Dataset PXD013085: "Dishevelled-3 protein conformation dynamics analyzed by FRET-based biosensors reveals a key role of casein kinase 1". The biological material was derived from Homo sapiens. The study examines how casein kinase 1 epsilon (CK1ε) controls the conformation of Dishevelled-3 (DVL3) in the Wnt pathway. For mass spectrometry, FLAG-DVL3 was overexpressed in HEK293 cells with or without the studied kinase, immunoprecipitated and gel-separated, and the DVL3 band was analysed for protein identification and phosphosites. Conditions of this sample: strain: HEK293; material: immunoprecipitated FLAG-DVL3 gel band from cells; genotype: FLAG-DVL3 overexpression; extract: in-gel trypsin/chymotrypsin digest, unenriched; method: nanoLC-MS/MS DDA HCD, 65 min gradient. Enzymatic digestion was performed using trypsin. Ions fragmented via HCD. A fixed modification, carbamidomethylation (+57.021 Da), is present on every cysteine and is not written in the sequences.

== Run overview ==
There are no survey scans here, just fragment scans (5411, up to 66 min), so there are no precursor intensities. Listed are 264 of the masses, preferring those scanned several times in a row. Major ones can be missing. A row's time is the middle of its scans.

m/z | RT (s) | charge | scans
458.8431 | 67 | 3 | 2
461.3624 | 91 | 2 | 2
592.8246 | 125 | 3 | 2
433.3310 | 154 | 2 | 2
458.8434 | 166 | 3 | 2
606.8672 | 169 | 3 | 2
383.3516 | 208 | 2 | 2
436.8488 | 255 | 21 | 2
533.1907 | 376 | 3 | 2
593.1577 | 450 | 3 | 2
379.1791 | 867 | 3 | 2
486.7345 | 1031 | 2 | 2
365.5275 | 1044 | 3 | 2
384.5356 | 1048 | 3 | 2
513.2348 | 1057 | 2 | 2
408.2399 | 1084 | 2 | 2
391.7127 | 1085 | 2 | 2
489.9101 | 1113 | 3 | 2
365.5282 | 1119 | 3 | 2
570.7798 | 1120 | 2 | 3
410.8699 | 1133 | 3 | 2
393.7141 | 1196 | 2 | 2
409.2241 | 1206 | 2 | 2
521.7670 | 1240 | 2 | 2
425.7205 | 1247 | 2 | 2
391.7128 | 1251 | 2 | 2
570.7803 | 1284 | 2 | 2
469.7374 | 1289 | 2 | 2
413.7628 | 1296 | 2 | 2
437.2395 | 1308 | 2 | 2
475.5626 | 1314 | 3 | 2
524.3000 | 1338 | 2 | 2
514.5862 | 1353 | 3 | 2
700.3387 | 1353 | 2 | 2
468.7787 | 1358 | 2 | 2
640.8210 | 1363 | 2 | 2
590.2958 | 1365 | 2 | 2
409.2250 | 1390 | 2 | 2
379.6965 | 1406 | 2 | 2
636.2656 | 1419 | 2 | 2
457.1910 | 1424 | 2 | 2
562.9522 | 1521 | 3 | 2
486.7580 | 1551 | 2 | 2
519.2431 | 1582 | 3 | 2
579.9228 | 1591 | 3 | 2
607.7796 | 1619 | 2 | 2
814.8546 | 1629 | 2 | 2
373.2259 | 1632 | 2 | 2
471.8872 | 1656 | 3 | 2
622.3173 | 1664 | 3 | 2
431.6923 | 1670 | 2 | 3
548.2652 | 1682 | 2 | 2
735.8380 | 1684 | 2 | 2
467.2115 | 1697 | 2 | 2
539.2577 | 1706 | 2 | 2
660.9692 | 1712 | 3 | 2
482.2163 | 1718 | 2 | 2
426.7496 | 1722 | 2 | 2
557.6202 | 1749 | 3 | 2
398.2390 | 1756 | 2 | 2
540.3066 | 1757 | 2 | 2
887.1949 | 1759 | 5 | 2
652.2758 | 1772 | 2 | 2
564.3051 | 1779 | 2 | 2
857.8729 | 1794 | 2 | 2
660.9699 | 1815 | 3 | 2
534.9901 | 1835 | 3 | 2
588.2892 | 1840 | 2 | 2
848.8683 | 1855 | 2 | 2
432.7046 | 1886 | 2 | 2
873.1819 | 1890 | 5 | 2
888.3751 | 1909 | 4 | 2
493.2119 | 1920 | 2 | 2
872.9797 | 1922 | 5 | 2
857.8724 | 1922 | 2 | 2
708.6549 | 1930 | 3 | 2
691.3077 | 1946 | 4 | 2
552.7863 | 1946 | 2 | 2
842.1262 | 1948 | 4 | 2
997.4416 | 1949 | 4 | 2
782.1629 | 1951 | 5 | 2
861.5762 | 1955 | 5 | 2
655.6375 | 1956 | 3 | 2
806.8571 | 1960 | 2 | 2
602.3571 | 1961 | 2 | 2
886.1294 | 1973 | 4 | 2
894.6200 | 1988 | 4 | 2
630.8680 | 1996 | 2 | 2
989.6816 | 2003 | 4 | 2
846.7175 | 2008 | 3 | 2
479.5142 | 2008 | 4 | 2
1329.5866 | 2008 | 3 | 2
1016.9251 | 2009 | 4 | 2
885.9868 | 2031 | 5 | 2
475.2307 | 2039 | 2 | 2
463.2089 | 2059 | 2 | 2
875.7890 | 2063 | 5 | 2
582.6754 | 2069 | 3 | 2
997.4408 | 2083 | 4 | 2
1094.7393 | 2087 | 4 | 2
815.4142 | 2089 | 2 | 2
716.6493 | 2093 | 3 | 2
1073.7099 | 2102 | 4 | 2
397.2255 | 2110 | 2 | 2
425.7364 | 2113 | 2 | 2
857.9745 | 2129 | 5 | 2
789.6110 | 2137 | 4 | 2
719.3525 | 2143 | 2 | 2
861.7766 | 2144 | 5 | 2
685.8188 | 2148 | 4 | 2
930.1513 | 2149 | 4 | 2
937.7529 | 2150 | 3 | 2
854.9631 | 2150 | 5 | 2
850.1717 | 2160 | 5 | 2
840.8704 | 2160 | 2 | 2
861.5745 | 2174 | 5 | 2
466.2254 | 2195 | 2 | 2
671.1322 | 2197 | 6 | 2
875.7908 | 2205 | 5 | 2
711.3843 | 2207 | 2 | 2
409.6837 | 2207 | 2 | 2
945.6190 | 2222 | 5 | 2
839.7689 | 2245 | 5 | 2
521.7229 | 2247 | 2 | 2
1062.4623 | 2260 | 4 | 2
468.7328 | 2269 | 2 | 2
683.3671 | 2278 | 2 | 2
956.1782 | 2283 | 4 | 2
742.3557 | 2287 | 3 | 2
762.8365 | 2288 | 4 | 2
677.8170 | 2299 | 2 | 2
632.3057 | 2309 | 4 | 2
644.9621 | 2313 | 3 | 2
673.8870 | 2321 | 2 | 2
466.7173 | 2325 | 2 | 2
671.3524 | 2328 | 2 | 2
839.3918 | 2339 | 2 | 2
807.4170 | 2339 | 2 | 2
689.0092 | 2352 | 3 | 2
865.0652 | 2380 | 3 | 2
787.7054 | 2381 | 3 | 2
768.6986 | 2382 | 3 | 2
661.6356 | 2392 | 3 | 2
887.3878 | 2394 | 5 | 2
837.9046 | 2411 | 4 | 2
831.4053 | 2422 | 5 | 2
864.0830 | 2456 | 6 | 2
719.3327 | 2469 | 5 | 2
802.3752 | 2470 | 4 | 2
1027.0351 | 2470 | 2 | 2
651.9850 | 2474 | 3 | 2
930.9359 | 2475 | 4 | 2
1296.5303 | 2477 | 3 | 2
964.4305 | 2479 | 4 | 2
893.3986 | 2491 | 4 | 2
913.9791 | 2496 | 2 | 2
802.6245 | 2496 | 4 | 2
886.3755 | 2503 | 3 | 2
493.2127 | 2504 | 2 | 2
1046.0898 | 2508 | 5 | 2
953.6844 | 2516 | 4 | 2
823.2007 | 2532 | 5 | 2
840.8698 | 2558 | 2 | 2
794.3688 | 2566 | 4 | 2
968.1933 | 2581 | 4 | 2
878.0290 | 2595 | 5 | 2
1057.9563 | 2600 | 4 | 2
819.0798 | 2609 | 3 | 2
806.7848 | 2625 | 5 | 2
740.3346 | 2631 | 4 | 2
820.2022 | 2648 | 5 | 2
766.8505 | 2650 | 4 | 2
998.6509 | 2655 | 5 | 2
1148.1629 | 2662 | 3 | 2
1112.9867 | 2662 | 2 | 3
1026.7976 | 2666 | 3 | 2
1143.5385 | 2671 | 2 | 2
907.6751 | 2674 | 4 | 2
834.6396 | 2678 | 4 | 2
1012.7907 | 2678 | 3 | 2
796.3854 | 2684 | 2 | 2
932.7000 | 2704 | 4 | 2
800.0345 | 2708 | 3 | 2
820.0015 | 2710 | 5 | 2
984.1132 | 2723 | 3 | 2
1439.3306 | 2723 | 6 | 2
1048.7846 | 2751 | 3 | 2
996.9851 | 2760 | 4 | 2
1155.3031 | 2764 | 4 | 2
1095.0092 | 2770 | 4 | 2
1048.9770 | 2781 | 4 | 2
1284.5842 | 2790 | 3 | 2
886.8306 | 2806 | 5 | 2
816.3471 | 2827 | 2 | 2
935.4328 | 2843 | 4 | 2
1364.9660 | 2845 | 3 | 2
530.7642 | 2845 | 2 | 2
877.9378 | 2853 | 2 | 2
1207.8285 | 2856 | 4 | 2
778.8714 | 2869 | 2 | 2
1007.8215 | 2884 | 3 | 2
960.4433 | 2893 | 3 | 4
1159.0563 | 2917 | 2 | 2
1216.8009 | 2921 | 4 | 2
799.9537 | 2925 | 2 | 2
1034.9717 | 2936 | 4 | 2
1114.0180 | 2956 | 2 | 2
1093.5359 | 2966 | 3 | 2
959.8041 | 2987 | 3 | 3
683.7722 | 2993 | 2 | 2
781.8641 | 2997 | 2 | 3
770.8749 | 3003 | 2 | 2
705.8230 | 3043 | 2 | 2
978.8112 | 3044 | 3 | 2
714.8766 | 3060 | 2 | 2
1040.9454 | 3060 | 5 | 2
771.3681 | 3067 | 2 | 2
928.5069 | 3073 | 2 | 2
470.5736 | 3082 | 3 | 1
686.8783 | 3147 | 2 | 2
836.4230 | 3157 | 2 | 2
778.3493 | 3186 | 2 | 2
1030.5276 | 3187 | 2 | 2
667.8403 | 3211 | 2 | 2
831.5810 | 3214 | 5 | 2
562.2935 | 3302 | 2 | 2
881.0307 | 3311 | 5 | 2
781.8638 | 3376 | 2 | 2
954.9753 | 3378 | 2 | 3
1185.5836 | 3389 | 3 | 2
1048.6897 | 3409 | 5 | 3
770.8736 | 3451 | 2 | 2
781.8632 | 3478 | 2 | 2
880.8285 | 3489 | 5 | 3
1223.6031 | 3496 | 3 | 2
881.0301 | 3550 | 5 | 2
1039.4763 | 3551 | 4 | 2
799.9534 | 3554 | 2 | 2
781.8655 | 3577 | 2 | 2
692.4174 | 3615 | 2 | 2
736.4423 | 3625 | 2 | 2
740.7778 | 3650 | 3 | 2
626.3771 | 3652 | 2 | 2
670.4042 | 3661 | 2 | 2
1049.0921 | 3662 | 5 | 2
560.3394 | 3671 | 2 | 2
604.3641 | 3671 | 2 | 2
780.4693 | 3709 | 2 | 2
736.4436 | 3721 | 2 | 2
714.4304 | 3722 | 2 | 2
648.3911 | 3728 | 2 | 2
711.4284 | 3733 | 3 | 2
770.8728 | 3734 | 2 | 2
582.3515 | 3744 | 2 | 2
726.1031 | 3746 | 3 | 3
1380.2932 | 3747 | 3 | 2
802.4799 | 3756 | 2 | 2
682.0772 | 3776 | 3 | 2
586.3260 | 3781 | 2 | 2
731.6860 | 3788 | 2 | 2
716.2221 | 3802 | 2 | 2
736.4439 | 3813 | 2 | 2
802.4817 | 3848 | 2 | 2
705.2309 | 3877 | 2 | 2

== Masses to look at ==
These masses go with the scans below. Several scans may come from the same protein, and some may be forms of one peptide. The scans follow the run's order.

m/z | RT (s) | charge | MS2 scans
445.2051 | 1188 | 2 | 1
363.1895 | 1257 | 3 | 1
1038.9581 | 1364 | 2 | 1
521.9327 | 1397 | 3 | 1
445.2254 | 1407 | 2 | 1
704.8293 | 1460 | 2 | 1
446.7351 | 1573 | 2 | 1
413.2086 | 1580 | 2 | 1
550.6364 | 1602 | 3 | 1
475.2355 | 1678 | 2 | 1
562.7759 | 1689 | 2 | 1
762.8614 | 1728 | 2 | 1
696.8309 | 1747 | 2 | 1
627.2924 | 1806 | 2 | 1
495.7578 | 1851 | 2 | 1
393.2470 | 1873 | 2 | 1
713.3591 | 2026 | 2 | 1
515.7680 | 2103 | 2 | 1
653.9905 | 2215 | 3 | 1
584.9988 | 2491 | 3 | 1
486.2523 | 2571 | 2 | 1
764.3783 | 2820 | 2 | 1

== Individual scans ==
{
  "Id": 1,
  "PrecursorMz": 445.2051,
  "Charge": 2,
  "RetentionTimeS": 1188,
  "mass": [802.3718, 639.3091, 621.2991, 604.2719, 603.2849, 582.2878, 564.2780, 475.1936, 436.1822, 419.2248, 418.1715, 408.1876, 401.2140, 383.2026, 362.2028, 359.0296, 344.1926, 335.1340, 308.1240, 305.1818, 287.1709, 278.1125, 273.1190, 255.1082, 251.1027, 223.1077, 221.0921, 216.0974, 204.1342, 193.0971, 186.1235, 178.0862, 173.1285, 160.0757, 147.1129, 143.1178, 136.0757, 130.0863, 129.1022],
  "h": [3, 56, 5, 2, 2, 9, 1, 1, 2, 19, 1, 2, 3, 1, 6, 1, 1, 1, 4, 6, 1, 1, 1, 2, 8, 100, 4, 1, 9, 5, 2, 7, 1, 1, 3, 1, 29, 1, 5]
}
Proposed peptide: SYGYGGTGK (99%)
From: Heterogeneous nuclear ribonucleoprotein U-like protein 1 (HNRNPUL1, Q9BUJ2)
Annotated peaks:
- y(1), 147.1129
- y(2), 204.1342
- y(3), 305.1818
- y(4), 362.2028
- y(5), 419.2248
- y(6), 582.2878
- y(7), 639.3091
- y(8), 802.3718
- b(2), 251.1027
- b(3), 308.1240
- y(1)-H2O, 129.1022
- y(1)-NH3, 130.0863
- y(2)-H2O, 186.1235
- y(3)-H2O, 287.1709
- y(4)-H2O, 344.1926
- y(5)-H2O, 401.2140
- y(6)-H2O, 564.2780
- y(7)-H2O, 621.2991
- a(2), 223.1077
- int. YG-CO, 193.0971
- int. GGT, 216.0974
- int. YG, 221.0921
- int. GGTG, 273.1190
- int. GYG, 278.1125
- int. GYGG, 335.1340
- imm(Y), 136.0757

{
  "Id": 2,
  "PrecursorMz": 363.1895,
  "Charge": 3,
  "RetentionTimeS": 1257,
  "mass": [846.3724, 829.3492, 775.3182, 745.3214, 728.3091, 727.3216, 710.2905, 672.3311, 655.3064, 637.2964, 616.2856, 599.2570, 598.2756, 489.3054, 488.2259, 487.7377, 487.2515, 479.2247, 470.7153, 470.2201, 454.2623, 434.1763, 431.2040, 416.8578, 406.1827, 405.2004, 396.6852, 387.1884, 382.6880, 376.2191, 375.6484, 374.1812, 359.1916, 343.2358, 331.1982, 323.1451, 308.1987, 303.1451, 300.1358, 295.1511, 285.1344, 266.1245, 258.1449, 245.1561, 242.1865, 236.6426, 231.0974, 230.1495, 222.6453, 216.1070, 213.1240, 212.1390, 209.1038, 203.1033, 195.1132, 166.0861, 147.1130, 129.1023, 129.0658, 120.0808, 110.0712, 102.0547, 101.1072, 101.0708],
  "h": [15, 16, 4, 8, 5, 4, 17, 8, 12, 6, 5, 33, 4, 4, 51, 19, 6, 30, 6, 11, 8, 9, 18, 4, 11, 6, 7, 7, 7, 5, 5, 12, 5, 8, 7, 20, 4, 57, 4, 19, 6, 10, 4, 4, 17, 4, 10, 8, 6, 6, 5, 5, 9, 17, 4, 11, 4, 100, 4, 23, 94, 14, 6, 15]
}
Proposed peptide: LKTEQGGAHF (99%)
From: X-ray repair cross-complementing protein 5 (XRCC5, P13010)
Annotated peaks:
- y(1), 166.0861
- y(2), 303.1451
- y(3), 374.1812
- y(4), 431.2040
- y(4)(2+), 216.1070
- y(5), 488.2259
- y(6), 616.2856
- y(7), 745.3214
- y(8), 846.3724
- y(9)(2+), 487.7377
- b(2), 242.1865
- b(3), 343.2358
- b(4)(2+), 236.6426
- y(2)-H2O, 285.1344
- y(6)-NH3, 599.2570
- y(6)-NH3(2+), 300.1358
- y(7)-H2O, 727.3216
- y(7)-NH3, 728.3091
- y(8)-NH3, 829.3492
- y(9)-NH3(2+), 479.2247
- b(4)-H2O, 454.2623
- int. GA, 129.0658
- int. TE-CO, 203.1033
- int. AH, 209.1038
- int. KT-H2O, 212.1390
- int. KT, 230.1495
- int. TE, 231.0974
- int. GAH, 266.1245
- int. GGAH, 323.1451
- int. KTE, 359.1916
- int. KTEQ, 487.2515
- imm(Q), 101.0708
- imm(K), 101.1072
- imm(E), 102.0547
- imm(H), 110.0712
- imm(F), 120.0808

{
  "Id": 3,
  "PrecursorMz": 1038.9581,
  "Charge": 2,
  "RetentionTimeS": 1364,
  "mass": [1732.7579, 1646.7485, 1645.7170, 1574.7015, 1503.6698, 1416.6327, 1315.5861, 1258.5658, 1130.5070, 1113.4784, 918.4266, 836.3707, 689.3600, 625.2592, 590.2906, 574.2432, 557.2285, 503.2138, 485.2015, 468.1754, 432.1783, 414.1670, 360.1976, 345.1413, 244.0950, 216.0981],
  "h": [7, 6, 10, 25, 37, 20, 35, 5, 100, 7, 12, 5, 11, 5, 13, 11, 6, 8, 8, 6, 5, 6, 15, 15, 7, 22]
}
Proposed peptide: TNESAASTGQPDNDVTEGQR (99%)
From: RNA cytosine C(5)-methyltransferase NSUN2 (NSUN2, Q08J23)
Annotated peaks:
- y(3), 360.1976
- y(5), 590.2906
- y(6), 689.3600
- y(8), 918.4266
- y(10), 1130.5070
- y(11), 1258.5658
- y(12), 1315.5861
- y(13), 1416.6327
- y(14), 1503.6698
- y(15), 1574.7015
- y(16), 1645.7170
- y(17), 1732.7579
- b(2), 216.0981
- b(3), 345.1413
- b(4), 432.1783
- b(5), 503.2138
- b(6), 574.2432
- y(10)-NH3, 1113.4784
- b(4)-H2O, 414.1670
- b(5)-H2O, 485.2015
- b(6)-NH3, 557.2285
- int. NE, 244.0950

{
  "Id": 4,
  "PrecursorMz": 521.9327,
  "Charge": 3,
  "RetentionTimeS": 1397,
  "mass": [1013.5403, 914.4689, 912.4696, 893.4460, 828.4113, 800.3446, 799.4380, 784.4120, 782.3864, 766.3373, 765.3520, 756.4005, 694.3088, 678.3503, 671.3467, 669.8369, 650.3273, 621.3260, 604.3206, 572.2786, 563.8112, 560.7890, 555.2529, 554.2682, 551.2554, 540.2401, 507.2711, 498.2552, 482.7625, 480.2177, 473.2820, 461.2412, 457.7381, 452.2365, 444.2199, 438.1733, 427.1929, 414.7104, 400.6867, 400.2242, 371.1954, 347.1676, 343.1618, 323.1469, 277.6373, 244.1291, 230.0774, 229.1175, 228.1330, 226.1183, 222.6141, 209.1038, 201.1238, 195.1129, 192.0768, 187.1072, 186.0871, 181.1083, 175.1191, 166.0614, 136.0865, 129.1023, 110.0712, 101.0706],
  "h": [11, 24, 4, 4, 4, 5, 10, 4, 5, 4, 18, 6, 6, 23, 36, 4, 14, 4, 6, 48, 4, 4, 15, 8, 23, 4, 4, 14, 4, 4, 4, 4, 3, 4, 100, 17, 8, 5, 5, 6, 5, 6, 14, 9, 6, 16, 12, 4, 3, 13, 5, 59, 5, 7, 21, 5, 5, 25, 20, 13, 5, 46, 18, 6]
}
Proposed peptide: AHNDLVDKVQPGDR (99%)
From: DNA replication licensing factor MCM4 (MCM4, P33991)
Annotated peaks:
- y(1), 175.1191
- y(3), 347.1676
- y(4), 444.2199
- y(4)(2+), 222.6141
- y(5), 572.2786
- y(6), 671.3467
- y(7), 799.4380
- y(7)(2+), 400.2242
- y(8), 914.4689
- y(8)(2+), 457.7381
- y(9), 1013.5403
- y(9)(2+), 507.2711
- y(10)(2+), 563.8112
- y(11)(2+), 621.3260
- y(12)(2+), 678.3503
- y(13)(3+), 498.2552
- b(2), 209.1038
- b(3), 323.1469
- b(4), 438.1733
- b(5), 551.2554
- b(6), 650.3273
- b(7), 765.3520
- b(8), 893.4460
- b(10)(2+), 560.7890
- y(4)-NH3, 427.1929
- y(5)-H2O, 554.2682
- y(5)-NH3, 555.2529
- y(5)-H2O(2+), 277.6373
- y(12)-NH3(2+), 669.8369
- a(2), 181.1083
- int. DL-CO, 201.1238
- int. QP, 226.1183
- int. VQ, 228.1330
- int. DL, 229.1175
- int. ND, 230.0774
- int. DK, 244.1291
- int. NDL, 343.1618
- int. HNDL, 480.2177
- imm(Q), 101.0706
- imm(H), 110.0712

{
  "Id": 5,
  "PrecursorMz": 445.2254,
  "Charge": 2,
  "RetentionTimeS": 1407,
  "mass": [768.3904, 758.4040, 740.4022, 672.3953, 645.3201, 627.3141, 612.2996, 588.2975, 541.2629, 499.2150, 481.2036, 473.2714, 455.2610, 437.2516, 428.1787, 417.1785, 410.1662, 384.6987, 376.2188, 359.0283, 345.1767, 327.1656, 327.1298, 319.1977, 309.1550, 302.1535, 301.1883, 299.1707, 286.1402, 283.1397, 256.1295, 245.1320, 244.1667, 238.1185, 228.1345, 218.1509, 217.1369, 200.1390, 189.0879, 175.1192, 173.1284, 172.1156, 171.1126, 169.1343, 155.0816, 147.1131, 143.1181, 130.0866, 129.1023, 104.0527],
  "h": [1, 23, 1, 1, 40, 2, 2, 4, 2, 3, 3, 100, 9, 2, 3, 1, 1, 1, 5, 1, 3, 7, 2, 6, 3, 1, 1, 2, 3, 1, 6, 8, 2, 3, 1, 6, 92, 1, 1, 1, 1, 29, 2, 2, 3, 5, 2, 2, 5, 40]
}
Proposed peptide: MLGDPGTAK (99%)
From: DNA replication licensing factor MCM5 (MCM5, P33992)
Annotated peaks:
- y(1), 147.1131
- y(2), 218.1509
- y(3), 319.1977
- y(4), 376.2188
- y(5), 473.2714
- y(6), 588.2975
- y(7), 645.3201
- y(8), 758.4040
- b(2), 245.1320
- b(3), 302.1535
- b(4), 417.1785
- y(1)-H2O, 129.1023
- y(1)-NH3, 130.0866
- y(2)-H2O, 200.1390
- y(3)-H2O, 301.1883
- y(5)-H2O, 455.2610
- y(5)-H2O(2+), 228.1345
- y(6)-NH3(2+), 286.1402
- y(7)-H2O, 627.3141
- a(2), 217.1369
- int. LG-CO, 143.1181
- int. PG, 155.0816
- int. LG, 171.1126
- int. PGT-H2O, 238.1185
- int. PGT, 256.1295
- int. GDPG, 327.1298
- int. PGTA, 327.1656
- imm(M), 104.0527

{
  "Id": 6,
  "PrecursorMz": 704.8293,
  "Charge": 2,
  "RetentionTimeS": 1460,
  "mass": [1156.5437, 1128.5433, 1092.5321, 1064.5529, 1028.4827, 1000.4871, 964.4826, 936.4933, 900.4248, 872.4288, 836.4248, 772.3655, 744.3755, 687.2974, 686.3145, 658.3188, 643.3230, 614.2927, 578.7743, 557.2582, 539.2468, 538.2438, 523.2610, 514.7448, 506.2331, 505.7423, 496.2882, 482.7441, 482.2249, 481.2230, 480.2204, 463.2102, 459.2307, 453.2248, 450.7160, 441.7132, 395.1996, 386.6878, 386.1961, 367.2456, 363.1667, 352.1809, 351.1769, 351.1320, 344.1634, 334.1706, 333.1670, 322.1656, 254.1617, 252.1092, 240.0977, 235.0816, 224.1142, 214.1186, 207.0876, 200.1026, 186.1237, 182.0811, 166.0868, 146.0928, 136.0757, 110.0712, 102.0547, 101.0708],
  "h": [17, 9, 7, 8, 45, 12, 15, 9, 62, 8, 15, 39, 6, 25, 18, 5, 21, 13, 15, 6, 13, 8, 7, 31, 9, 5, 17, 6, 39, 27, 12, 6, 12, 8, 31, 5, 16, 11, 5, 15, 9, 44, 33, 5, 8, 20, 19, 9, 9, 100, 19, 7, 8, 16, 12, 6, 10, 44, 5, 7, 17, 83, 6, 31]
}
Proposed peptide: RPLEM[Oxidation]EQQQAY (99%)
From: Heterogeneous nuclear ribonucleoprotein U-like protein 1 (HNRNPUL1, Q9BUJ2)
Annotated peaks:
- y(1), 182.0811
- b(2), 254.1617
- b(3), 367.2456
- b(4), 496.2882
- b(5), 643.3230
- b(5)(2+), 322.1656
- b(6), 772.3655
- b(6)(2+), 386.6878
- b(7), 900.4248
- b(7)(2+), 450.7160
- b(8), 1028.4827
- b(8)(2+), 514.7448
- b(9), 1156.5437
- b(9)(2+), 578.7743
- b(10)(2+), 614.2927
- y(3)-H2O, 363.1667
- b(7)-CH4SO, 836.4248
- b(7)-H2O(2+), 441.7132
- b(8)-CH4SO, 964.4826
- b(8)-H2O(2+), 505.7423
- b(8)-NH3(2+), 506.2331
- a(6), 744.3755
- a(7), 872.4288
- a(8), 1000.4871
- a(9), 1128.5433
- imm(Q), 101.0708
- imm(E), 102.0547
- imm(Y), 136.0757

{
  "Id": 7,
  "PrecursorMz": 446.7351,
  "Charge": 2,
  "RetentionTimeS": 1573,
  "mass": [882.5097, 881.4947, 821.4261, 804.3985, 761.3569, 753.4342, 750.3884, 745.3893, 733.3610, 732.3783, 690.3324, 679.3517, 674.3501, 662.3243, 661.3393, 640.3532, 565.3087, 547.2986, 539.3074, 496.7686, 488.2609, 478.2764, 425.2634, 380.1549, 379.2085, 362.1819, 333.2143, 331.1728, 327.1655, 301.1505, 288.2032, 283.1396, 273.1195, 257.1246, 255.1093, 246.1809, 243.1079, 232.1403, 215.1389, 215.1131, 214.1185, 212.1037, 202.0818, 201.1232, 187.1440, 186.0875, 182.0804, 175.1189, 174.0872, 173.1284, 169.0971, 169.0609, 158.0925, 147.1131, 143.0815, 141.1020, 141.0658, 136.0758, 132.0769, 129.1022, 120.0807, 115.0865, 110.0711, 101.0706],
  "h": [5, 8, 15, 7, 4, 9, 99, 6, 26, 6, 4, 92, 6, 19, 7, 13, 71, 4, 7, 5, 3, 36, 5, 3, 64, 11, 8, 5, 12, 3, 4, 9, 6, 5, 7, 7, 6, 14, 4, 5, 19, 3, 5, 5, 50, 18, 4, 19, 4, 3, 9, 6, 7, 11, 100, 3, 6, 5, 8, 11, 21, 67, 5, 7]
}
Proposed peptide: AAANSVFGR (99%)
From: DNA replication licensing factor MCM5 (MCM5, P33992)
Annotated peaks:
- y(1), 175.1189
- y(2), 232.1403
- y(3), 379.2085
- y(4), 478.2764
- y(5), 565.3087
- y(6), 679.3517
- y(7), 750.3884
- y(8), 821.4261
- b(2), 143.0815
- b(3), 214.1185
- y(1)-NH3, 158.0925
- y(2)-NH3, 215.1131
- y(3)-NH3, 362.1819
- y(5)-H2O, 547.2986
- y(6)-NH3, 662.3243
- y(6)-H2O(2+), 331.1728
- y(7)-H2O, 732.3783
- y(7)-NH3, 733.3610
- y(8)-NH3, 804.3985
- a(2), 115.0865
- int. NS-CO, 174.0872
- int. AN, 186.0875
- int. NS, 202.0818
- int. ANS-H2O, 255.1093
- int. AAN, 257.1246
- int. ANS, 273.1195
- int. NSV-H2O, 283.1396
- int. NSV, 301.1505
- imm(F), 120.0807

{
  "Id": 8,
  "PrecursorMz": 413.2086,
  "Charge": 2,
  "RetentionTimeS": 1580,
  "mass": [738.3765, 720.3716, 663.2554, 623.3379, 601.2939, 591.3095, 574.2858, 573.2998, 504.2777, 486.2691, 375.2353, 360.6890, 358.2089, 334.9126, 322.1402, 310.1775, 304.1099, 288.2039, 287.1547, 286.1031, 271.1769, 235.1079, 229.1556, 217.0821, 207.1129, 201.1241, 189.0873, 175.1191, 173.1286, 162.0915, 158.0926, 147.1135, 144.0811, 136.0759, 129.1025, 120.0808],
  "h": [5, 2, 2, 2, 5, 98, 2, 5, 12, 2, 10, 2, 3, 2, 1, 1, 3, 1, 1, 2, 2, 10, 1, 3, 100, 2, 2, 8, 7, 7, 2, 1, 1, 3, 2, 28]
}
Proposed peptide: SFSESLR (99%)
From: X-ray repair cross-complementing protein 5 (XRCC5, P13010)
Annotated peaks:
- y(1), 175.1191
- y(2), 288.2039
- y(3), 375.2353
- y(4), 504.2777
- y(5), 591.3095
- y(6), 738.3765
- b(2), 235.1079
- b(3), 322.1402
- y(1)-NH3, 158.0926
- y(2)-NH3, 271.1769
- y(3)-NH3, 358.2089
- y(4)-H2O, 486.2691
- y(5)-H2O, 573.2998
- y(5)-NH3, 574.2858
- y(5)-H2O(2+), 287.1547
- y(6)-H2O, 720.3716
- y(6)-H2O(2+), 360.6890
- a(2), 207.1129
- int. SL-CO, 173.1286
- int. SE-CO, 189.0873
- int. SL, 201.1241
- int. SE, 217.0821
- imm(F), 120.0808

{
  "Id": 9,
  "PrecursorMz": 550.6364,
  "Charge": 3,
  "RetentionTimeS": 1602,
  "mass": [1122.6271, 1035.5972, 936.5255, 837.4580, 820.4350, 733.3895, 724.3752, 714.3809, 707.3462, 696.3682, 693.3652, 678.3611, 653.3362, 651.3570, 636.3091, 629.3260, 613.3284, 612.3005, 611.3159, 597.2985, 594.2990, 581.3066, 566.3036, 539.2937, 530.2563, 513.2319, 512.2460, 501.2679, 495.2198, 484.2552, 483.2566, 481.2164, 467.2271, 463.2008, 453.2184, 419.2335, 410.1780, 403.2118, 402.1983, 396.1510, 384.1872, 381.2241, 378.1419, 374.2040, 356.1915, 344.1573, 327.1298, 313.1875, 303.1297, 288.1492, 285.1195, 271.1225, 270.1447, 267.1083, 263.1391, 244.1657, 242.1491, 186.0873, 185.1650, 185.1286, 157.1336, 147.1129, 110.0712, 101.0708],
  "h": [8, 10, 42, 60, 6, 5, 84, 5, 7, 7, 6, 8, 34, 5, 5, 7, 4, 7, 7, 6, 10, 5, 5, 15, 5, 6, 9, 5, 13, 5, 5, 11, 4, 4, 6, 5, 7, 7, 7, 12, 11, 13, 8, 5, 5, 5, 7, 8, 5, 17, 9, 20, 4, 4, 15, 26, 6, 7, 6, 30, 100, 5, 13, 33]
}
Proposed peptide: ALQGGTSVVIANGTHPK (99%)
From: Delta-1-pyrroline-5-carboxylate synthase (ALDH18A1, P54886)
Annotated peaks:
- y(1), 147.1129
- y(2), 244.1657
- y(3), 381.2241
- y(5), 539.2937
- y(6), 653.3362
- y(7), 724.3752
- y(8), 837.4580
- y(8)(2+), 419.2335
- y(9), 936.5255
- y(10), 1035.5972
- y(11), 1122.6271
- y(15)(2+), 733.3895
- b(2), 185.1286
- b(3), 313.1875
- b(8), 714.3809
- y(6)-NH3, 636.3091
- y(7)-NH3, 707.3462
- y(8)-NH3, 820.4350
- b(7)-H2O, 597.2985
- b(8)-H2O, 696.3682
- a(2), 157.1336
- int. QG, 186.0873
- int. LQ, 242.1491
- int. GGTS, 303.1297
- int. QGGT, 344.1573
- int. LQGG, 356.1915
- int. NGTH, 410.1780
- imm(Q), 101.0708
- imm(H), 110.0712

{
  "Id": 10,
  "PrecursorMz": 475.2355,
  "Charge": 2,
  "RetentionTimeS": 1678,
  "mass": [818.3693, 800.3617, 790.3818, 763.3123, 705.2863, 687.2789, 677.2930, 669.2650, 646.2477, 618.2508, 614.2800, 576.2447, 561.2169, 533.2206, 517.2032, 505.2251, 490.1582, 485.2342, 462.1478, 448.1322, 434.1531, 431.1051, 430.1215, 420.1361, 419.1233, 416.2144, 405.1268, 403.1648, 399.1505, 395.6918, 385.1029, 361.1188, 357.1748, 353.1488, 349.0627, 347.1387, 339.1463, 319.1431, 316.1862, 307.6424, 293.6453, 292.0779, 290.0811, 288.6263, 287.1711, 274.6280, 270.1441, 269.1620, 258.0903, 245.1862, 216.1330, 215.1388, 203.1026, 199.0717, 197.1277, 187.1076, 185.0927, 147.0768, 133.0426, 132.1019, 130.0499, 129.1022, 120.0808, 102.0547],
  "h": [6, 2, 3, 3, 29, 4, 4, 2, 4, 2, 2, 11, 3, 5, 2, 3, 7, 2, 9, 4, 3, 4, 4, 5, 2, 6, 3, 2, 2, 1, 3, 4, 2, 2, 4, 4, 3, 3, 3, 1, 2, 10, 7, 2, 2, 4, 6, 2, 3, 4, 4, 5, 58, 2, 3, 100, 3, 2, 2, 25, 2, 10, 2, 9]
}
Proposed peptide: SKAECEIL (99%)
From: Heterogeneous nuclear ribonucleoprotein U-like protein 1 (HNRNPUL1, Q9BUJ2)
Annotated peaks:
- y(1), 132.1019
- y(2), 245.1862
- b(2), 216.1330
- b(3), 287.1711
- b(4), 416.2144
- b(5), 576.2447
- b(5)(2+), 288.6263
- b(6), 705.2863
- b(6)(2+), 353.1488
- b(7), 818.3693
- b(3)-H2O, 269.1620
- b(3)-NH3, 270.1441
- b(6)-H2O, 687.2789
- b(7)-H2O, 800.3617
- a(6), 677.2930
- a(7), 790.3818
- int. AEC, 361.1188
- int. CEI, 403.1648
- int. ECE, 419.1233
- int. AECE, 490.1582
- imm(E), 102.0547
- imm(C(cam)), 133.0426

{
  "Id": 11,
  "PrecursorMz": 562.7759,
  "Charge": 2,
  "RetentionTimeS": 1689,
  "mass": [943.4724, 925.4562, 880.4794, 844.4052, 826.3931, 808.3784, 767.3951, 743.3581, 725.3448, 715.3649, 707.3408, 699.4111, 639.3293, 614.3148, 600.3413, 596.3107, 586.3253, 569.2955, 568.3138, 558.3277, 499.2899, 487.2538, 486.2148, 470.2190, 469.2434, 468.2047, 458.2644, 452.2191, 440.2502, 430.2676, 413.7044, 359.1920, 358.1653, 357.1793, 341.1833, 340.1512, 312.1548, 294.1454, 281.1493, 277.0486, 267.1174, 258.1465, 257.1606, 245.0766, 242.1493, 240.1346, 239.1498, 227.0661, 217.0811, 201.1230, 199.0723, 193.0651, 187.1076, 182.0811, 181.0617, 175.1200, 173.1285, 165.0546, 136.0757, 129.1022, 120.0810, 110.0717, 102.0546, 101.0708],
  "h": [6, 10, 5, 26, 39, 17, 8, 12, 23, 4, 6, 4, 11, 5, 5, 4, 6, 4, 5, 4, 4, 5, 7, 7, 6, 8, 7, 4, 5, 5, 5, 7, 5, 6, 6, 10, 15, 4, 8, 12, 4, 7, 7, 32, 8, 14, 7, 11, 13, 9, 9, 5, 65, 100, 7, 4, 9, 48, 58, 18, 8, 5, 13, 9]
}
Proposed peptide: EDIQKETVY (99%)
From: X-ray repair cross-complementing protein 5 (XRCC5, P13010)
Annotated peaks:
- y(1), 182.0811
- y(2), 281.1493
- y(5), 639.3293
- y(6), 767.3951
- y(7), 880.4794
- b(2), 245.0766
- b(4), 486.2148
- b(5), 614.3148
- b(6), 743.3581
- b(7), 844.4052
- b(8), 943.4724
- b(2)-H2O, 227.0661
- b(3)-H2O, 340.1512
- b(4)-H2O, 468.2047
- b(6)-H2O, 725.3448
- b(7)-H2O, 826.3931
- b(7)-H2O(2+), 413.7044
- b(8)-H2O, 925.4562
- a(1), 102.0546
- a(2), 217.0811
- a(6), 715.3649
- int. TV-CO, 173.1285
- int. TV, 201.1230
- int. KE-H2O, 240.1346
- int. IQ, 242.1493
- int. QK, 257.1606
- int. KE, 258.1465
- int. KET-H2O, 341.1833
- int. DIQ, 357.1793
- int. KET, 359.1920
- int. KETV, 458.2644
- int. QKET, 487.2538
- int. IQKE, 499.2899
- imm(Q), 101.0708
- imm(Y), 136.0757

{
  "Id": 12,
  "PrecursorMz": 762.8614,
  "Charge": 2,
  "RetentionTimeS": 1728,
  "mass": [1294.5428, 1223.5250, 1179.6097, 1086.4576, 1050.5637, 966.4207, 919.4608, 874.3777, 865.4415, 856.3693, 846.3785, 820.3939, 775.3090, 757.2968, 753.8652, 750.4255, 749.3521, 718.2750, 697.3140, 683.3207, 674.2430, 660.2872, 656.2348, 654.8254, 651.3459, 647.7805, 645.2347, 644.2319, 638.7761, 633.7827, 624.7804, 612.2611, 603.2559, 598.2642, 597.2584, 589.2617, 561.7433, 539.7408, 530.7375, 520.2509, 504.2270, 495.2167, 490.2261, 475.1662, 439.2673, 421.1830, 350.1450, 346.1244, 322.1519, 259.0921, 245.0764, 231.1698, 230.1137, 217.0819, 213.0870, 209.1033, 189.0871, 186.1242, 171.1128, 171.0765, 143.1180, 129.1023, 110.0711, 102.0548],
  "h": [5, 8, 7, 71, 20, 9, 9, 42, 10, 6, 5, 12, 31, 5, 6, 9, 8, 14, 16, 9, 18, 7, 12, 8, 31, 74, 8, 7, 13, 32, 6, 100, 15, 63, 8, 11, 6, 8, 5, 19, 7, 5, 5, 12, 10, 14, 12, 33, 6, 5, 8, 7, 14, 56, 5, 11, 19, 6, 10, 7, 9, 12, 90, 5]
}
Proposed peptide: TDEEGKDVPDHAVL (99%)
From: Heterogeneous nuclear ribonucleoprotein U-like protein 1 (HNRNPUL1, Q9BUJ2)
Annotated peaks:
- y(2), 231.1698
- y(4), 439.2673
- y(6), 651.3459
- y(8), 865.4415
- y(10), 1050.5637
- y(11), 1179.6097
- y(12)(2+), 654.8254
- b(2), 217.0819
- b(3), 346.1244
- b(4), 475.1662
- b(6), 660.2872
- b(7), 775.3090
- b(8), 874.3777
- b(10), 1086.4576
- b(11), 1223.5250
- b(11)(2+), 612.2611
- b(12), 1294.5428
- b(12)(2+), 647.7805
- b(13)(2+), 697.3140
- b(7)-H2O, 757.2968
- b(8)-H2O, 856.3693
- b(11)-H2O(2+), 603.2559
- b(12)-H2O(2+), 638.7761
- a(2), 189.0871
- a(8), 846.3785
- precursor-H2O(2+), 753.8652
- int. AV-CO, 143.1180
- int. AV, 171.1128
- int. GK, 186.1242
- int. HA, 209.1033
- int. PD, 213.0870
- int. DE, 245.0764
- int. EE, 259.0921
- int. PDH, 350.1450
- int. PDHA, 421.1830
- int. PDHAV, 520.2509
- imm(E), 102.0548
- imm(H), 110.0711

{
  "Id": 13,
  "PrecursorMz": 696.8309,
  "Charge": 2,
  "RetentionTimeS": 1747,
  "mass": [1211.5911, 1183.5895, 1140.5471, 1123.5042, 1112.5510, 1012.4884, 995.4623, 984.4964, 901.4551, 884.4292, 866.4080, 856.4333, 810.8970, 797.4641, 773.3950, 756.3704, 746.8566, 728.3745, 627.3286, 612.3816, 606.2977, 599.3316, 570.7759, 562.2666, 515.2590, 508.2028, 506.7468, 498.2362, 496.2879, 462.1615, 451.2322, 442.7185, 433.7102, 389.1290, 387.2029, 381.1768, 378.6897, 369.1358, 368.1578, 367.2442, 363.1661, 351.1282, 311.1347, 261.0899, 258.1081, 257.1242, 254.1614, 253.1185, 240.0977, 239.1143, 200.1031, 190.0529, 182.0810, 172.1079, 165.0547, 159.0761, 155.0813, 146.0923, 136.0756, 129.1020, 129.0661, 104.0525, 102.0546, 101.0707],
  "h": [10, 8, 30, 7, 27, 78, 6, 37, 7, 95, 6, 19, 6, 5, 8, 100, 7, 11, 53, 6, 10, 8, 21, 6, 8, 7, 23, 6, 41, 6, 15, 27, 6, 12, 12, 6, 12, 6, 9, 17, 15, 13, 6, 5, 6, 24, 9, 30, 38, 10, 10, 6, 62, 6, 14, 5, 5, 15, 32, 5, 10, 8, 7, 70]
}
Against scan 6, this peptide measures about 16.00 Da lighter. The peaks in common include that scan's b(2), b(3), b(4) and y(1). Shifted by that mass, divided by the ion's charge: scan 6's b(5) to 627.3286, b(6) to 756.3704, b(6)(2+) to 378.6897, b(7) to 884.4292, b(7)(2+) to 442.7185.
Proposed peptide: RPLEMEQQQAY (99%)
From: Heterogeneous nuclear ribonucleoprotein U-like protein 1 (HNRNPUL1, Q9BUJ2)
Annotated peaks:
- y(1), 182.0810
- y(2), 253.1185
- y(3), 381.1768
- b(2), 254.1614
- b(3), 367.2442
- b(4), 496.2879
- b(5), 627.3286
- b(6), 756.3704
- b(6)(2+), 378.6897
- b(7), 884.4292
- b(7)(2+), 442.7185
- b(8), 1012.4884
- b(8)(2+), 506.7468
- b(9), 1140.5471
- b(9)(2+), 570.7759
- b(10), 1211.5911
- b(10)(2+), 606.2977
- y(3)-H2O, 363.1661
- b(7)-H2O(2+), 433.7102
- b(8)-NH3, 995.4623
- b(8)-NH3(2+), 498.2362
- b(9)-NH3(2+), 562.2666
- a(5), 599.3316
- a(6), 728.3745
- a(7), 856.4333
- a(8), 984.4964
- a(9), 1112.5510
- a(10), 1183.5895
- int. QA-CO, 172.1079
- int. QA, 200.1031
- int. EQ-H2O, 240.0977
- int. QQ, 257.1242
- int. EQ, 258.1081
- int. EM, 261.0899
- imm(Q), 101.0707
- imm(E), 102.0546
- imm(M), 104.0525
- imm(Y), 136.0756

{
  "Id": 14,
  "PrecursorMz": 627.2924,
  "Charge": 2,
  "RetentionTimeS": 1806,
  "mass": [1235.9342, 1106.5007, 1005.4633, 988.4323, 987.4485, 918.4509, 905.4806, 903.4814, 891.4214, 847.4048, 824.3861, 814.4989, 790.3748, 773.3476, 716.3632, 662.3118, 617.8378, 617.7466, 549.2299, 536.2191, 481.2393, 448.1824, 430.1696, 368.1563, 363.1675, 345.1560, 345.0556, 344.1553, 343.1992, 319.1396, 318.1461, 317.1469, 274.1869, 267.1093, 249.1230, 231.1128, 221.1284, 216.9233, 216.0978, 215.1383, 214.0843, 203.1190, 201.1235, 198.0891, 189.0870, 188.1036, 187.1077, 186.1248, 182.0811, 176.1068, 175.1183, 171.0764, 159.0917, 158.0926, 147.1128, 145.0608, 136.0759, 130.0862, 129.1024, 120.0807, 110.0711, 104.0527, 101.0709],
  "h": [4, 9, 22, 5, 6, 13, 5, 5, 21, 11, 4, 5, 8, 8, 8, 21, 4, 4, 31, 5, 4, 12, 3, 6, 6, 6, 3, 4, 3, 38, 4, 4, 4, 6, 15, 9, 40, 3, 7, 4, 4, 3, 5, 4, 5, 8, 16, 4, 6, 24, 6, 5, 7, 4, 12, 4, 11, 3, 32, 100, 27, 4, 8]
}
Proposed peptide: FTNTQITEHY (99%)
From: Condensin complex subunit 2 (NCAPH, Q15003)
Annotated peaks:
- y(1), 182.0811
- y(2), 319.1396
- y(3), 448.1824
- y(4), 549.2299
- y(5), 662.3118
- y(6), 790.3748
- y(7), 891.4214
- y(8), 1005.4633
- y(9), 1106.5007
- b(2), 249.1230
- b(3), 363.1675
- y(3)-H2O, 430.1696
- y(6)-NH3, 773.3476
- y(8)-H2O, 987.4485
- y(8)-NH3, 988.4323
- b(2)-H2O, 231.1128
- b(3)-H2O, 345.1560
- a(2), 221.1284
- int. TN-CO, 188.1036
- int. TN-H2O, 198.0891
- int. IT, 215.1383
- int. TN, 216.0978
- int. EH, 267.1093
- int. TNT, 317.1469
- int. TQI, 343.1992
- int. NTQ, 344.1553
- int. TEH, 368.1563
- int. ITEH, 481.2393
- imm(Q), 101.0709
- imm(H), 110.0711
- imm(F), 120.0807
- imm(Y), 136.0759

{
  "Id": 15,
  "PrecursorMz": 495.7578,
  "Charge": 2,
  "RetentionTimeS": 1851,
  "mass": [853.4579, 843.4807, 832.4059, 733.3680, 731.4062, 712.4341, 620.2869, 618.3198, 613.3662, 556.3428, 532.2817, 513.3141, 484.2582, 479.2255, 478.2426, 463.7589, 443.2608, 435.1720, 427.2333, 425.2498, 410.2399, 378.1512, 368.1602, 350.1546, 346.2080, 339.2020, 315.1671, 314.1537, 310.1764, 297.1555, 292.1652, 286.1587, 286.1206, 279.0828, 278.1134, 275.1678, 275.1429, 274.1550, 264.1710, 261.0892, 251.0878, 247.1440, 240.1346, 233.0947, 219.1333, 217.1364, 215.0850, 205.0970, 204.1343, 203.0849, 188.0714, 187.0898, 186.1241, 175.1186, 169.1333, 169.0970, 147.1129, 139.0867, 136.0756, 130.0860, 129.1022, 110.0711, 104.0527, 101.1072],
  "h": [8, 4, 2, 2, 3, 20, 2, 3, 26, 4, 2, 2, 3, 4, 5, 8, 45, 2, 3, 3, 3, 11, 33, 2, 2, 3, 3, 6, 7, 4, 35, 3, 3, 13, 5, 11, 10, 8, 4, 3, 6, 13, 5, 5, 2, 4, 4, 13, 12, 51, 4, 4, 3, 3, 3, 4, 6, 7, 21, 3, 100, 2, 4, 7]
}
Proposed peptide: M[Oxidation]MVGLPAAGK (90%); alternatively MM[Oxidation]VGLPAAGK (10%)
From: Heterogeneous nuclear ribonucleoprotein U-like protein 1 (HNRNPUL1, Q9BUJ2)
Annotated peaks under the best match:
- y(1), 147.1129
- y(2), 204.1343
- y(3), 275.1678
- y(4), 346.2080
- y(5), 443.2608
- y(6), 556.3428
- y(7), 613.3662
- y(8), 712.4341
- y(9), 843.4807
- b(2), 279.0828
- b(3), 378.1512
- b(4), 435.1720
- y(1)-H2O, 129.1022
- y(1)-NH3, 130.0860
- y(2)-H2O, 186.1241
- b(2)-CH4SO, 215.0850
- b(3)-CH4SO, 314.1537
- b(5)-CH4SO, 484.2582
- a(2), 251.0878
- a(3), 350.1546
- precursor-CH4SO(2+), 463.7589
- int. PAA, 240.1346
- int. PAAG, 297.1555
- int. GLPA, 339.2020
- imm(K), 101.1072
- imm(M), 104.0527

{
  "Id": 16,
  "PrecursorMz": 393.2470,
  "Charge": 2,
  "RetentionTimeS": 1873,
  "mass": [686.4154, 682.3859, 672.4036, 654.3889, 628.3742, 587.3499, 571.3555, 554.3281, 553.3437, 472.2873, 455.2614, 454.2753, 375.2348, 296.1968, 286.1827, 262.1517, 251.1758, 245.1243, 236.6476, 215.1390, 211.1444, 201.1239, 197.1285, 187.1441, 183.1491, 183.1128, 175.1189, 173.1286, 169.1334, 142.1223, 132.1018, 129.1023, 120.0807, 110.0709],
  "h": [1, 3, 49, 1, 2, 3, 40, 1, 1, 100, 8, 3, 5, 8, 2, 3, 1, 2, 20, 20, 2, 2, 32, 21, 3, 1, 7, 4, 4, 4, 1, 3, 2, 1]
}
Proposed peptide: ITVPLSR (99%)
From: Delta-1-pyrroline-5-carboxylate synthase (ALDH18A1, P54886)
Annotated peaks:
- y(1), 175.1189
- y(2), 262.1517
- y(3), 375.2348
- y(4), 472.2873
- y(4)(2+), 236.6476
- y(5), 571.3555
- y(5)(2+), 286.1827
- y(6), 672.4036
- b(2), 215.1390
- y(2)-NH3, 245.1243
- y(4)-H2O, 454.2753
- y(4)-NH3, 455.2614
- y(5)-H2O, 553.3437
- y(5)-NH3, 554.3281
- y(6)-H2O, 654.3889
- b(2)-H2O, 197.1285
- b(3)-H2O, 296.1968
- a(2), 187.1441
- int. TV-CO, 173.1286
- int. TV-H2O, 183.1128
- int. PL-CO, 183.1491
- int. TV, 201.1239
- int. PL, 211.1444

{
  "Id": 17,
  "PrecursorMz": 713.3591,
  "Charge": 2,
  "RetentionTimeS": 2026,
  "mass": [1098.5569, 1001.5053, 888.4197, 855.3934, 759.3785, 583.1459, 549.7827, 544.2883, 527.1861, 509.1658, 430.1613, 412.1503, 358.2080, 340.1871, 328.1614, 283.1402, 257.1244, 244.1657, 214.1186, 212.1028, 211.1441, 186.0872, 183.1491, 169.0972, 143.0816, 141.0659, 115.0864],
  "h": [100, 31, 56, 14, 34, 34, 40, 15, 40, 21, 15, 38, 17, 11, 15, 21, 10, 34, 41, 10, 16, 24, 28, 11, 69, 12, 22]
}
Proposed peptide: AAANPIESQWNPK (99%)
From: DNA replication licensing factor MCM4 (MCM4, P33991)
Annotated peaks:
- y(2), 244.1657
- y(3), 358.2080
- y(4), 544.2883
- y(6), 759.3785
- y(7), 888.4197
- y(8), 1001.5053
- y(9), 1098.5569
- y(9)(2+), 549.7827
- b(2), 143.0816
- b(3), 214.1186
- b(4), 328.1614
- a(2), 115.0864
- int. PI-CO, 183.1491
- int. AN, 186.0872
- int. PI, 211.1441
- int. NP, 212.1028
- int. AAN, 257.1244
- int. ANP, 283.1402
- int. PIE, 340.1871

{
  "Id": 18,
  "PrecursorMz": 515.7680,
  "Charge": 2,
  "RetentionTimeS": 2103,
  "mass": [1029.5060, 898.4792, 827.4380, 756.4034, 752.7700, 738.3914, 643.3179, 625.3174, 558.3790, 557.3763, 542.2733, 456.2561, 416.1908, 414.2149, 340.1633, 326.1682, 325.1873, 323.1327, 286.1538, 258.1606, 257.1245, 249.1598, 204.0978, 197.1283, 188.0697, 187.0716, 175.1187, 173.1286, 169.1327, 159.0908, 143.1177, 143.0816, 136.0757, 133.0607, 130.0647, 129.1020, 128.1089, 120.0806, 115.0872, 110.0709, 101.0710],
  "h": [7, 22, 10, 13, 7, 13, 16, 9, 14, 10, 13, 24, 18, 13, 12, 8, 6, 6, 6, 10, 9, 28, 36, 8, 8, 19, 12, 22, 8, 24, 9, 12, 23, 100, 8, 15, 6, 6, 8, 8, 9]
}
Proposed peptide: WVQQTLAAN (99%)
From: Chymotrypsinogen A (P00766, Bos taurus), a common contaminant
Annotated peaks:
- y(1), 133.0607
- y(2), 204.0978
- b(2), 286.1538
- b(3), 414.2149
- b(4), 542.2733
- b(5), 643.3179
- b(6), 756.4034
- b(7), 827.4380
- b(8), 898.4792
- y(2)-NH3, 187.0716
- y(3)-H2O, 257.1245
- b(5)-H2O, 625.3174
- b(6)-H2O, 738.3914
- a(2), 258.1606
- int. AA-CO, 115.0872
- int. AA, 143.0816
- imm(Q), 101.0710
- imm(W), 159.0908

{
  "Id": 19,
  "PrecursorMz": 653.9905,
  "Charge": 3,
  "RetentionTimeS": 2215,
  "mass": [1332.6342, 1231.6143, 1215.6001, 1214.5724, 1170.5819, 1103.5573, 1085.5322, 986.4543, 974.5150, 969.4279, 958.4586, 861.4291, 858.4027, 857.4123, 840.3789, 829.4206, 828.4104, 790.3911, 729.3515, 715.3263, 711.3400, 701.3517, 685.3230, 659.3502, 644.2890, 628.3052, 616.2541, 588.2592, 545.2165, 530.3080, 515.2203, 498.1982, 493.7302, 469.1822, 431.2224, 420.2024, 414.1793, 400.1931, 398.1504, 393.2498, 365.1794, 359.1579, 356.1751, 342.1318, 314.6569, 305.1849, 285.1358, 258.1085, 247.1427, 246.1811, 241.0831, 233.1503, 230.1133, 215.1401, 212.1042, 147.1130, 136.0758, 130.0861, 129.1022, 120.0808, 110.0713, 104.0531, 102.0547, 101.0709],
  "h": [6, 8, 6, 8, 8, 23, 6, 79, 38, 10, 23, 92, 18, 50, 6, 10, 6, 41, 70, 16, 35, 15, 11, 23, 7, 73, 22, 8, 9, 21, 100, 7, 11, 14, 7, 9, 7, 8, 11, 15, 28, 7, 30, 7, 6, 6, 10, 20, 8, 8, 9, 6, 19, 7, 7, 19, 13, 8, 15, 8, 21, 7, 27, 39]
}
Proposed peptide: RDQDLTQEIAMEHFVK (99%)
From: A-kinase anchor protein 8-like (AKAP8L, Q9ULX6)
Annotated peaks:
- y(1), 147.1130
- y(2), 246.1811
- y(3), 393.2498
- y(4), 530.3080
- y(5), 659.3502
- y(6), 790.3911
- y(7), 861.4291
- y(7)(2+), 431.2224
- y(8), 974.5150
- y(9), 1103.5573
- y(10), 1231.6143
- b(3), 400.1931
- b(4), 515.2203
- b(5), 628.3052
- b(5)(2+), 314.6569
- b(6), 729.3515
- b(6)(2+), 365.1794
- b(7), 857.4123
- b(8), 986.4543
- b(8)(2+), 493.7302
- b(10), 1170.5819
- y(1)-H2O, 129.1022
- y(1)-NH3, 130.0861
- b(4)-NH3, 498.1982
- b(6)-H2O, 711.3400
- b(6)-H2O(2+), 356.1751
- b(7)-NH3, 840.3789
- b(7)-H2O(2+), 420.2024
- b(8)-NH3, 969.4279
- a(7), 829.4206
- a(8), 958.4586
- int. TQ-H2O, 212.1042
- int. LT, 215.1401
- int. TQ, 230.1133
- int. FV, 247.1427
- int. QE, 258.1085
- int. HF, 285.1358
- int. TQE, 359.1579
- int. MEH, 398.1504
- int. EHF, 414.1793
- int. MEHF, 545.2165
- imm(Q), 101.0709
- imm(E), 102.0547
- imm(M), 104.0531
- imm(H), 110.0713
- imm(F), 120.0808

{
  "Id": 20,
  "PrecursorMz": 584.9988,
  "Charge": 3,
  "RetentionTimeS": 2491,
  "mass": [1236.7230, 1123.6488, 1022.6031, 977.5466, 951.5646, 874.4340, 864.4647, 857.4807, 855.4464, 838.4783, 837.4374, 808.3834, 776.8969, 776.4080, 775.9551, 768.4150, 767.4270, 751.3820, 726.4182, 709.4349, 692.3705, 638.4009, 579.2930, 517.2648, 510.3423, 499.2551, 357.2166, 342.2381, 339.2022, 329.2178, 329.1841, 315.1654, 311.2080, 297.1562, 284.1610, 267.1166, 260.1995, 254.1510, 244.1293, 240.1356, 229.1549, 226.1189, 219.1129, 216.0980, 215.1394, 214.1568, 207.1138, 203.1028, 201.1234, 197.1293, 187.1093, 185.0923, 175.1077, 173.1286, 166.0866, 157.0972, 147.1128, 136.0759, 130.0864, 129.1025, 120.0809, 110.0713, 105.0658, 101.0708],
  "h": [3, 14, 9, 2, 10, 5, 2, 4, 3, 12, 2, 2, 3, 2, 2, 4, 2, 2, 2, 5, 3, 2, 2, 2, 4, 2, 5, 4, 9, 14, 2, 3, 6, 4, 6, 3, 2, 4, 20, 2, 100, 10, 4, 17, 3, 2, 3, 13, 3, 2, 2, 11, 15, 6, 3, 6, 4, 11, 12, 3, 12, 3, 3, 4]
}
Proposed peptide: TTVSQITAIEAQHLLK (99%)
From: Glycogen [starch] synthase, muscle (GYS1, P13807)
Annotated peaks:
- y(1), 147.1128
- y(2), 260.1995
- y(4), 510.3423
- y(5), 638.4009
- y(6), 709.4349
- y(7), 838.4783
- y(8), 951.5646
- y(9), 1022.6031
- y(10), 1123.6488
- y(11), 1236.7230
- y(13)(2+), 726.4182
- y(14)(2+), 775.9551
- b(2), 203.1028
- b(5), 517.2648
- y(1)-H2O, 129.1025
- y(1)-NH3, 130.0864
- y(14)-NH3(2+), 767.4270
- b(2)-H2O, 185.0923
- b(3)-H2O, 284.1610
- b(5)-H2O, 499.2551
- a(2), 175.1077
- int. VSQ-H2O, 297.1562
- int. VSQ, 315.1654
- int. SQI, 329.1841
- imm(Q), 101.0708
- imm(H), 110.0713

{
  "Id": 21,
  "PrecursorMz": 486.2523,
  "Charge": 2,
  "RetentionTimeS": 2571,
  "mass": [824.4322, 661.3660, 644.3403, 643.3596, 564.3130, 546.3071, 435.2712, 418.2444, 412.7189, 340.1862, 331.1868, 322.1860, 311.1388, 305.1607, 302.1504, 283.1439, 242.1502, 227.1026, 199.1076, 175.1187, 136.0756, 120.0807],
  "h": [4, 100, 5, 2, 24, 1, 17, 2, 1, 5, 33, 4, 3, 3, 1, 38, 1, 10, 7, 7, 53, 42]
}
Proposed peptide: FYPELFR (99%)
From: Alpha-S1-casein (CSN1S1, P02662, Bos taurus), a common contaminant
Annotated peaks:
- y(1), 175.1187
- y(2), 322.1860
- y(3), 435.2712
- y(4), 564.3130
- y(5), 661.3660
- y(5)(2+), 331.1868
- y(6), 824.4322
- y(6)(2+), 412.7189
- b(2), 311.1388
- y(2)-NH3, 305.1607
- y(3)-NH3, 418.2444
- y(4)-H2O, 546.3071
- y(5)-H2O, 643.3596
- y(5)-NH3, 644.3403
- a(2), 283.1439
- int. PE-CO, 199.1076
- int. PE, 227.1026
- int. PEL, 340.1862
- imm(F), 120.0807
- imm(Y), 136.0756

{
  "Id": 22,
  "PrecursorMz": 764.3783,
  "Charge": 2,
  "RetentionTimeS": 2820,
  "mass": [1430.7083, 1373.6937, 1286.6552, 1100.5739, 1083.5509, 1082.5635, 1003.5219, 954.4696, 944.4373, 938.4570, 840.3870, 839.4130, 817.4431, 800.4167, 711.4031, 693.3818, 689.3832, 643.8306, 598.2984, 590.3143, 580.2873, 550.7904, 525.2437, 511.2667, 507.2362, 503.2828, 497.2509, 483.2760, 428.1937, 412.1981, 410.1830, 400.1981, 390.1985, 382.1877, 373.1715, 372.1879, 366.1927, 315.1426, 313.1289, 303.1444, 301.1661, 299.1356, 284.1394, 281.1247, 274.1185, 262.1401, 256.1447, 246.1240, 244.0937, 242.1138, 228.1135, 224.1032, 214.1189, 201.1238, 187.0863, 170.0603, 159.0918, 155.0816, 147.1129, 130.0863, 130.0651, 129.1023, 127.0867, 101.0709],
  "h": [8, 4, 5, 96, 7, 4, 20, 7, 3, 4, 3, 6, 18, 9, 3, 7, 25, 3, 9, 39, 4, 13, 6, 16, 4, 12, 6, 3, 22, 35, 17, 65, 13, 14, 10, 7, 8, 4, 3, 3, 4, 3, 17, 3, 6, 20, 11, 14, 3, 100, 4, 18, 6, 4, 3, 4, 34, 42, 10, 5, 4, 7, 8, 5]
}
Proposed peptide: PGSWPWQVSLQDK (99%)
From: Chymotrypsinogen A (P00766, Bos taurus) (or a close relative), a common contaminant
Annotated peaks:
- y(1), 147.1129
- y(2), 262.1401
- y(3), 390.1985
- y(4), 503.2828
- y(5), 590.3143
- y(6), 689.3832
- y(7), 817.4431
- y(8), 1003.5219
- y(9), 1100.5739
- y(9)(2+), 550.7904
- y(10), 1286.6552
- y(10)(2+), 643.8306
- y(11), 1373.6937
- y(12), 1430.7083
- b(2), 155.0816
- b(3), 242.1138
- b(4), 428.1937
- b(5), 525.2437
- b(8), 938.4570
- y(1)-H2O, 129.1023
- y(1)-NH3, 130.0863
- y(3)-H2O, 372.1879
- y(3)-NH3, 373.1715
- y(7)-NH3, 800.4167
- y(9)-H2O, 1082.5635
- y(9)-NH3, 1083.5509
- b(3)-H2O, 224.1032
- b(4)-H2O, 410.1830
- b(5)-H2O, 507.2362
- a(2), 127.0867
- a(3), 214.1189
- a(4), 400.1981
- a(5), 497.2509
- int. SL, 201.1238
- int. QD, 244.0937
- int. SW-CO, 246.1240
- int. WP-CO, 256.1447
- int. SW, 274.1185
- int. WP, 284.1394
- int. WQ, 315.1426
- int. PWQ, 412.1981
- int. PWQV, 511.2667
- int. PWQVS, 598.2984
- imm(Q), 101.0709
- imm(W), 159.0918

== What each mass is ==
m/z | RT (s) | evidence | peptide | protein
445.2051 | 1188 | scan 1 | SYGYGGTGK | HNRNPUL1
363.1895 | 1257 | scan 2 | LKTEQGGAHF | XRCC5
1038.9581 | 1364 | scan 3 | TNESAASTGQPDNDVTEGQR | NSUN2
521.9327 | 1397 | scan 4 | AHNDLVDKVQPGDR | MCM4
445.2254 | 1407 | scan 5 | MLGDPGTAK | MCM5
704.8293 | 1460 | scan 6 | RPLEM[Oxidation]EQQQAY | HNRNPUL1
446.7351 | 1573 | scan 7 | AAANSVFGR | MCM5
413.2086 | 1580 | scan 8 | SFSESLR | XRCC5
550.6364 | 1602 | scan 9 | ALQGGTSVVIANGTHPK | ALDH18A1
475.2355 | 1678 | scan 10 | SKAECEIL | HNRNPUL1
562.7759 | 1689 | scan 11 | EDIQKETVY | XRCC5
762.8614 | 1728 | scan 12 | TDEEGKDVPDHAVL | HNRNPUL1
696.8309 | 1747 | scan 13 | RPLEMEQQQAY | HNRNPUL1
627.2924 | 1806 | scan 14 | FTNTQITEHY | NCAPH
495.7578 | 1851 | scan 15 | M[Oxidation]MVGLPAAGK (site uncertain) | HNRNPUL1
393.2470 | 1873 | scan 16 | ITVPLSR | ALDH18A1
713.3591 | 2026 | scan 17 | AAANPIESQWNPK | MCM4
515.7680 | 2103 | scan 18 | WVQQTLAAN | Chymotrypsinogen A (P00766) of Bos taurus, a contaminant
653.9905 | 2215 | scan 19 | RDQDLTQEIAMEHFVK | AKAP8L
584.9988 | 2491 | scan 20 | TTVSQITAIEAQHLLK | GYS1
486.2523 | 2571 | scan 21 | FYPELFR | CSN1S1 of Bos taurus, a contaminant
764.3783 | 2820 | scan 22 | PGSWPWQVSLQDK | Chymotrypsinogen A (P00766) of Bos taurus (or a close relative), a contaminant

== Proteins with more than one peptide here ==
- Scans 1, 6, 10, 12, 13 and 15: 5 peptides of Heterogeneous nuclear ribonucleoprotein U-like protein 1 (HNRNPUL1, Q9BUJ2). These scans cover residues 127-137, 301-309, 417-434 and 546-559 of its 856 residues.
- Scans 2, 8 and 11: 3 peptides of X-ray repair cross-complementing protein 5 (XRCC5, P13010). These scans cover residues 226-232, 287-295 and 567-576 of its 732 residues.
- Scans 4 and 17: 2 peptides of DNA replication licensing factor MCM4 (MCM4, P33991). These scans cover residues 374-387 and 615-627 of its 863 residues.
- Scans 5 and 7: 2 peptides of DNA replication licensing factor MCM5 (MCM5, P33992). These scans cover residues 379-387 and 486-494 of its 734 residues.
- Scans 9 and 16: 2 peptides of Delta-1-pyrroline-5-carboxylate synthase (ALDH18A1, P54886). These scans cover residues 49-55 and 318-334 of its 795 residues.
- Scans 18 and 22: 2 peptides of Chymotrypsinogen A (P00766, Bos taurus), a common contaminant. These scans cover residues 24-36 and 237-245 of its 245 residues. 1 of the peptides could also come from a close relative.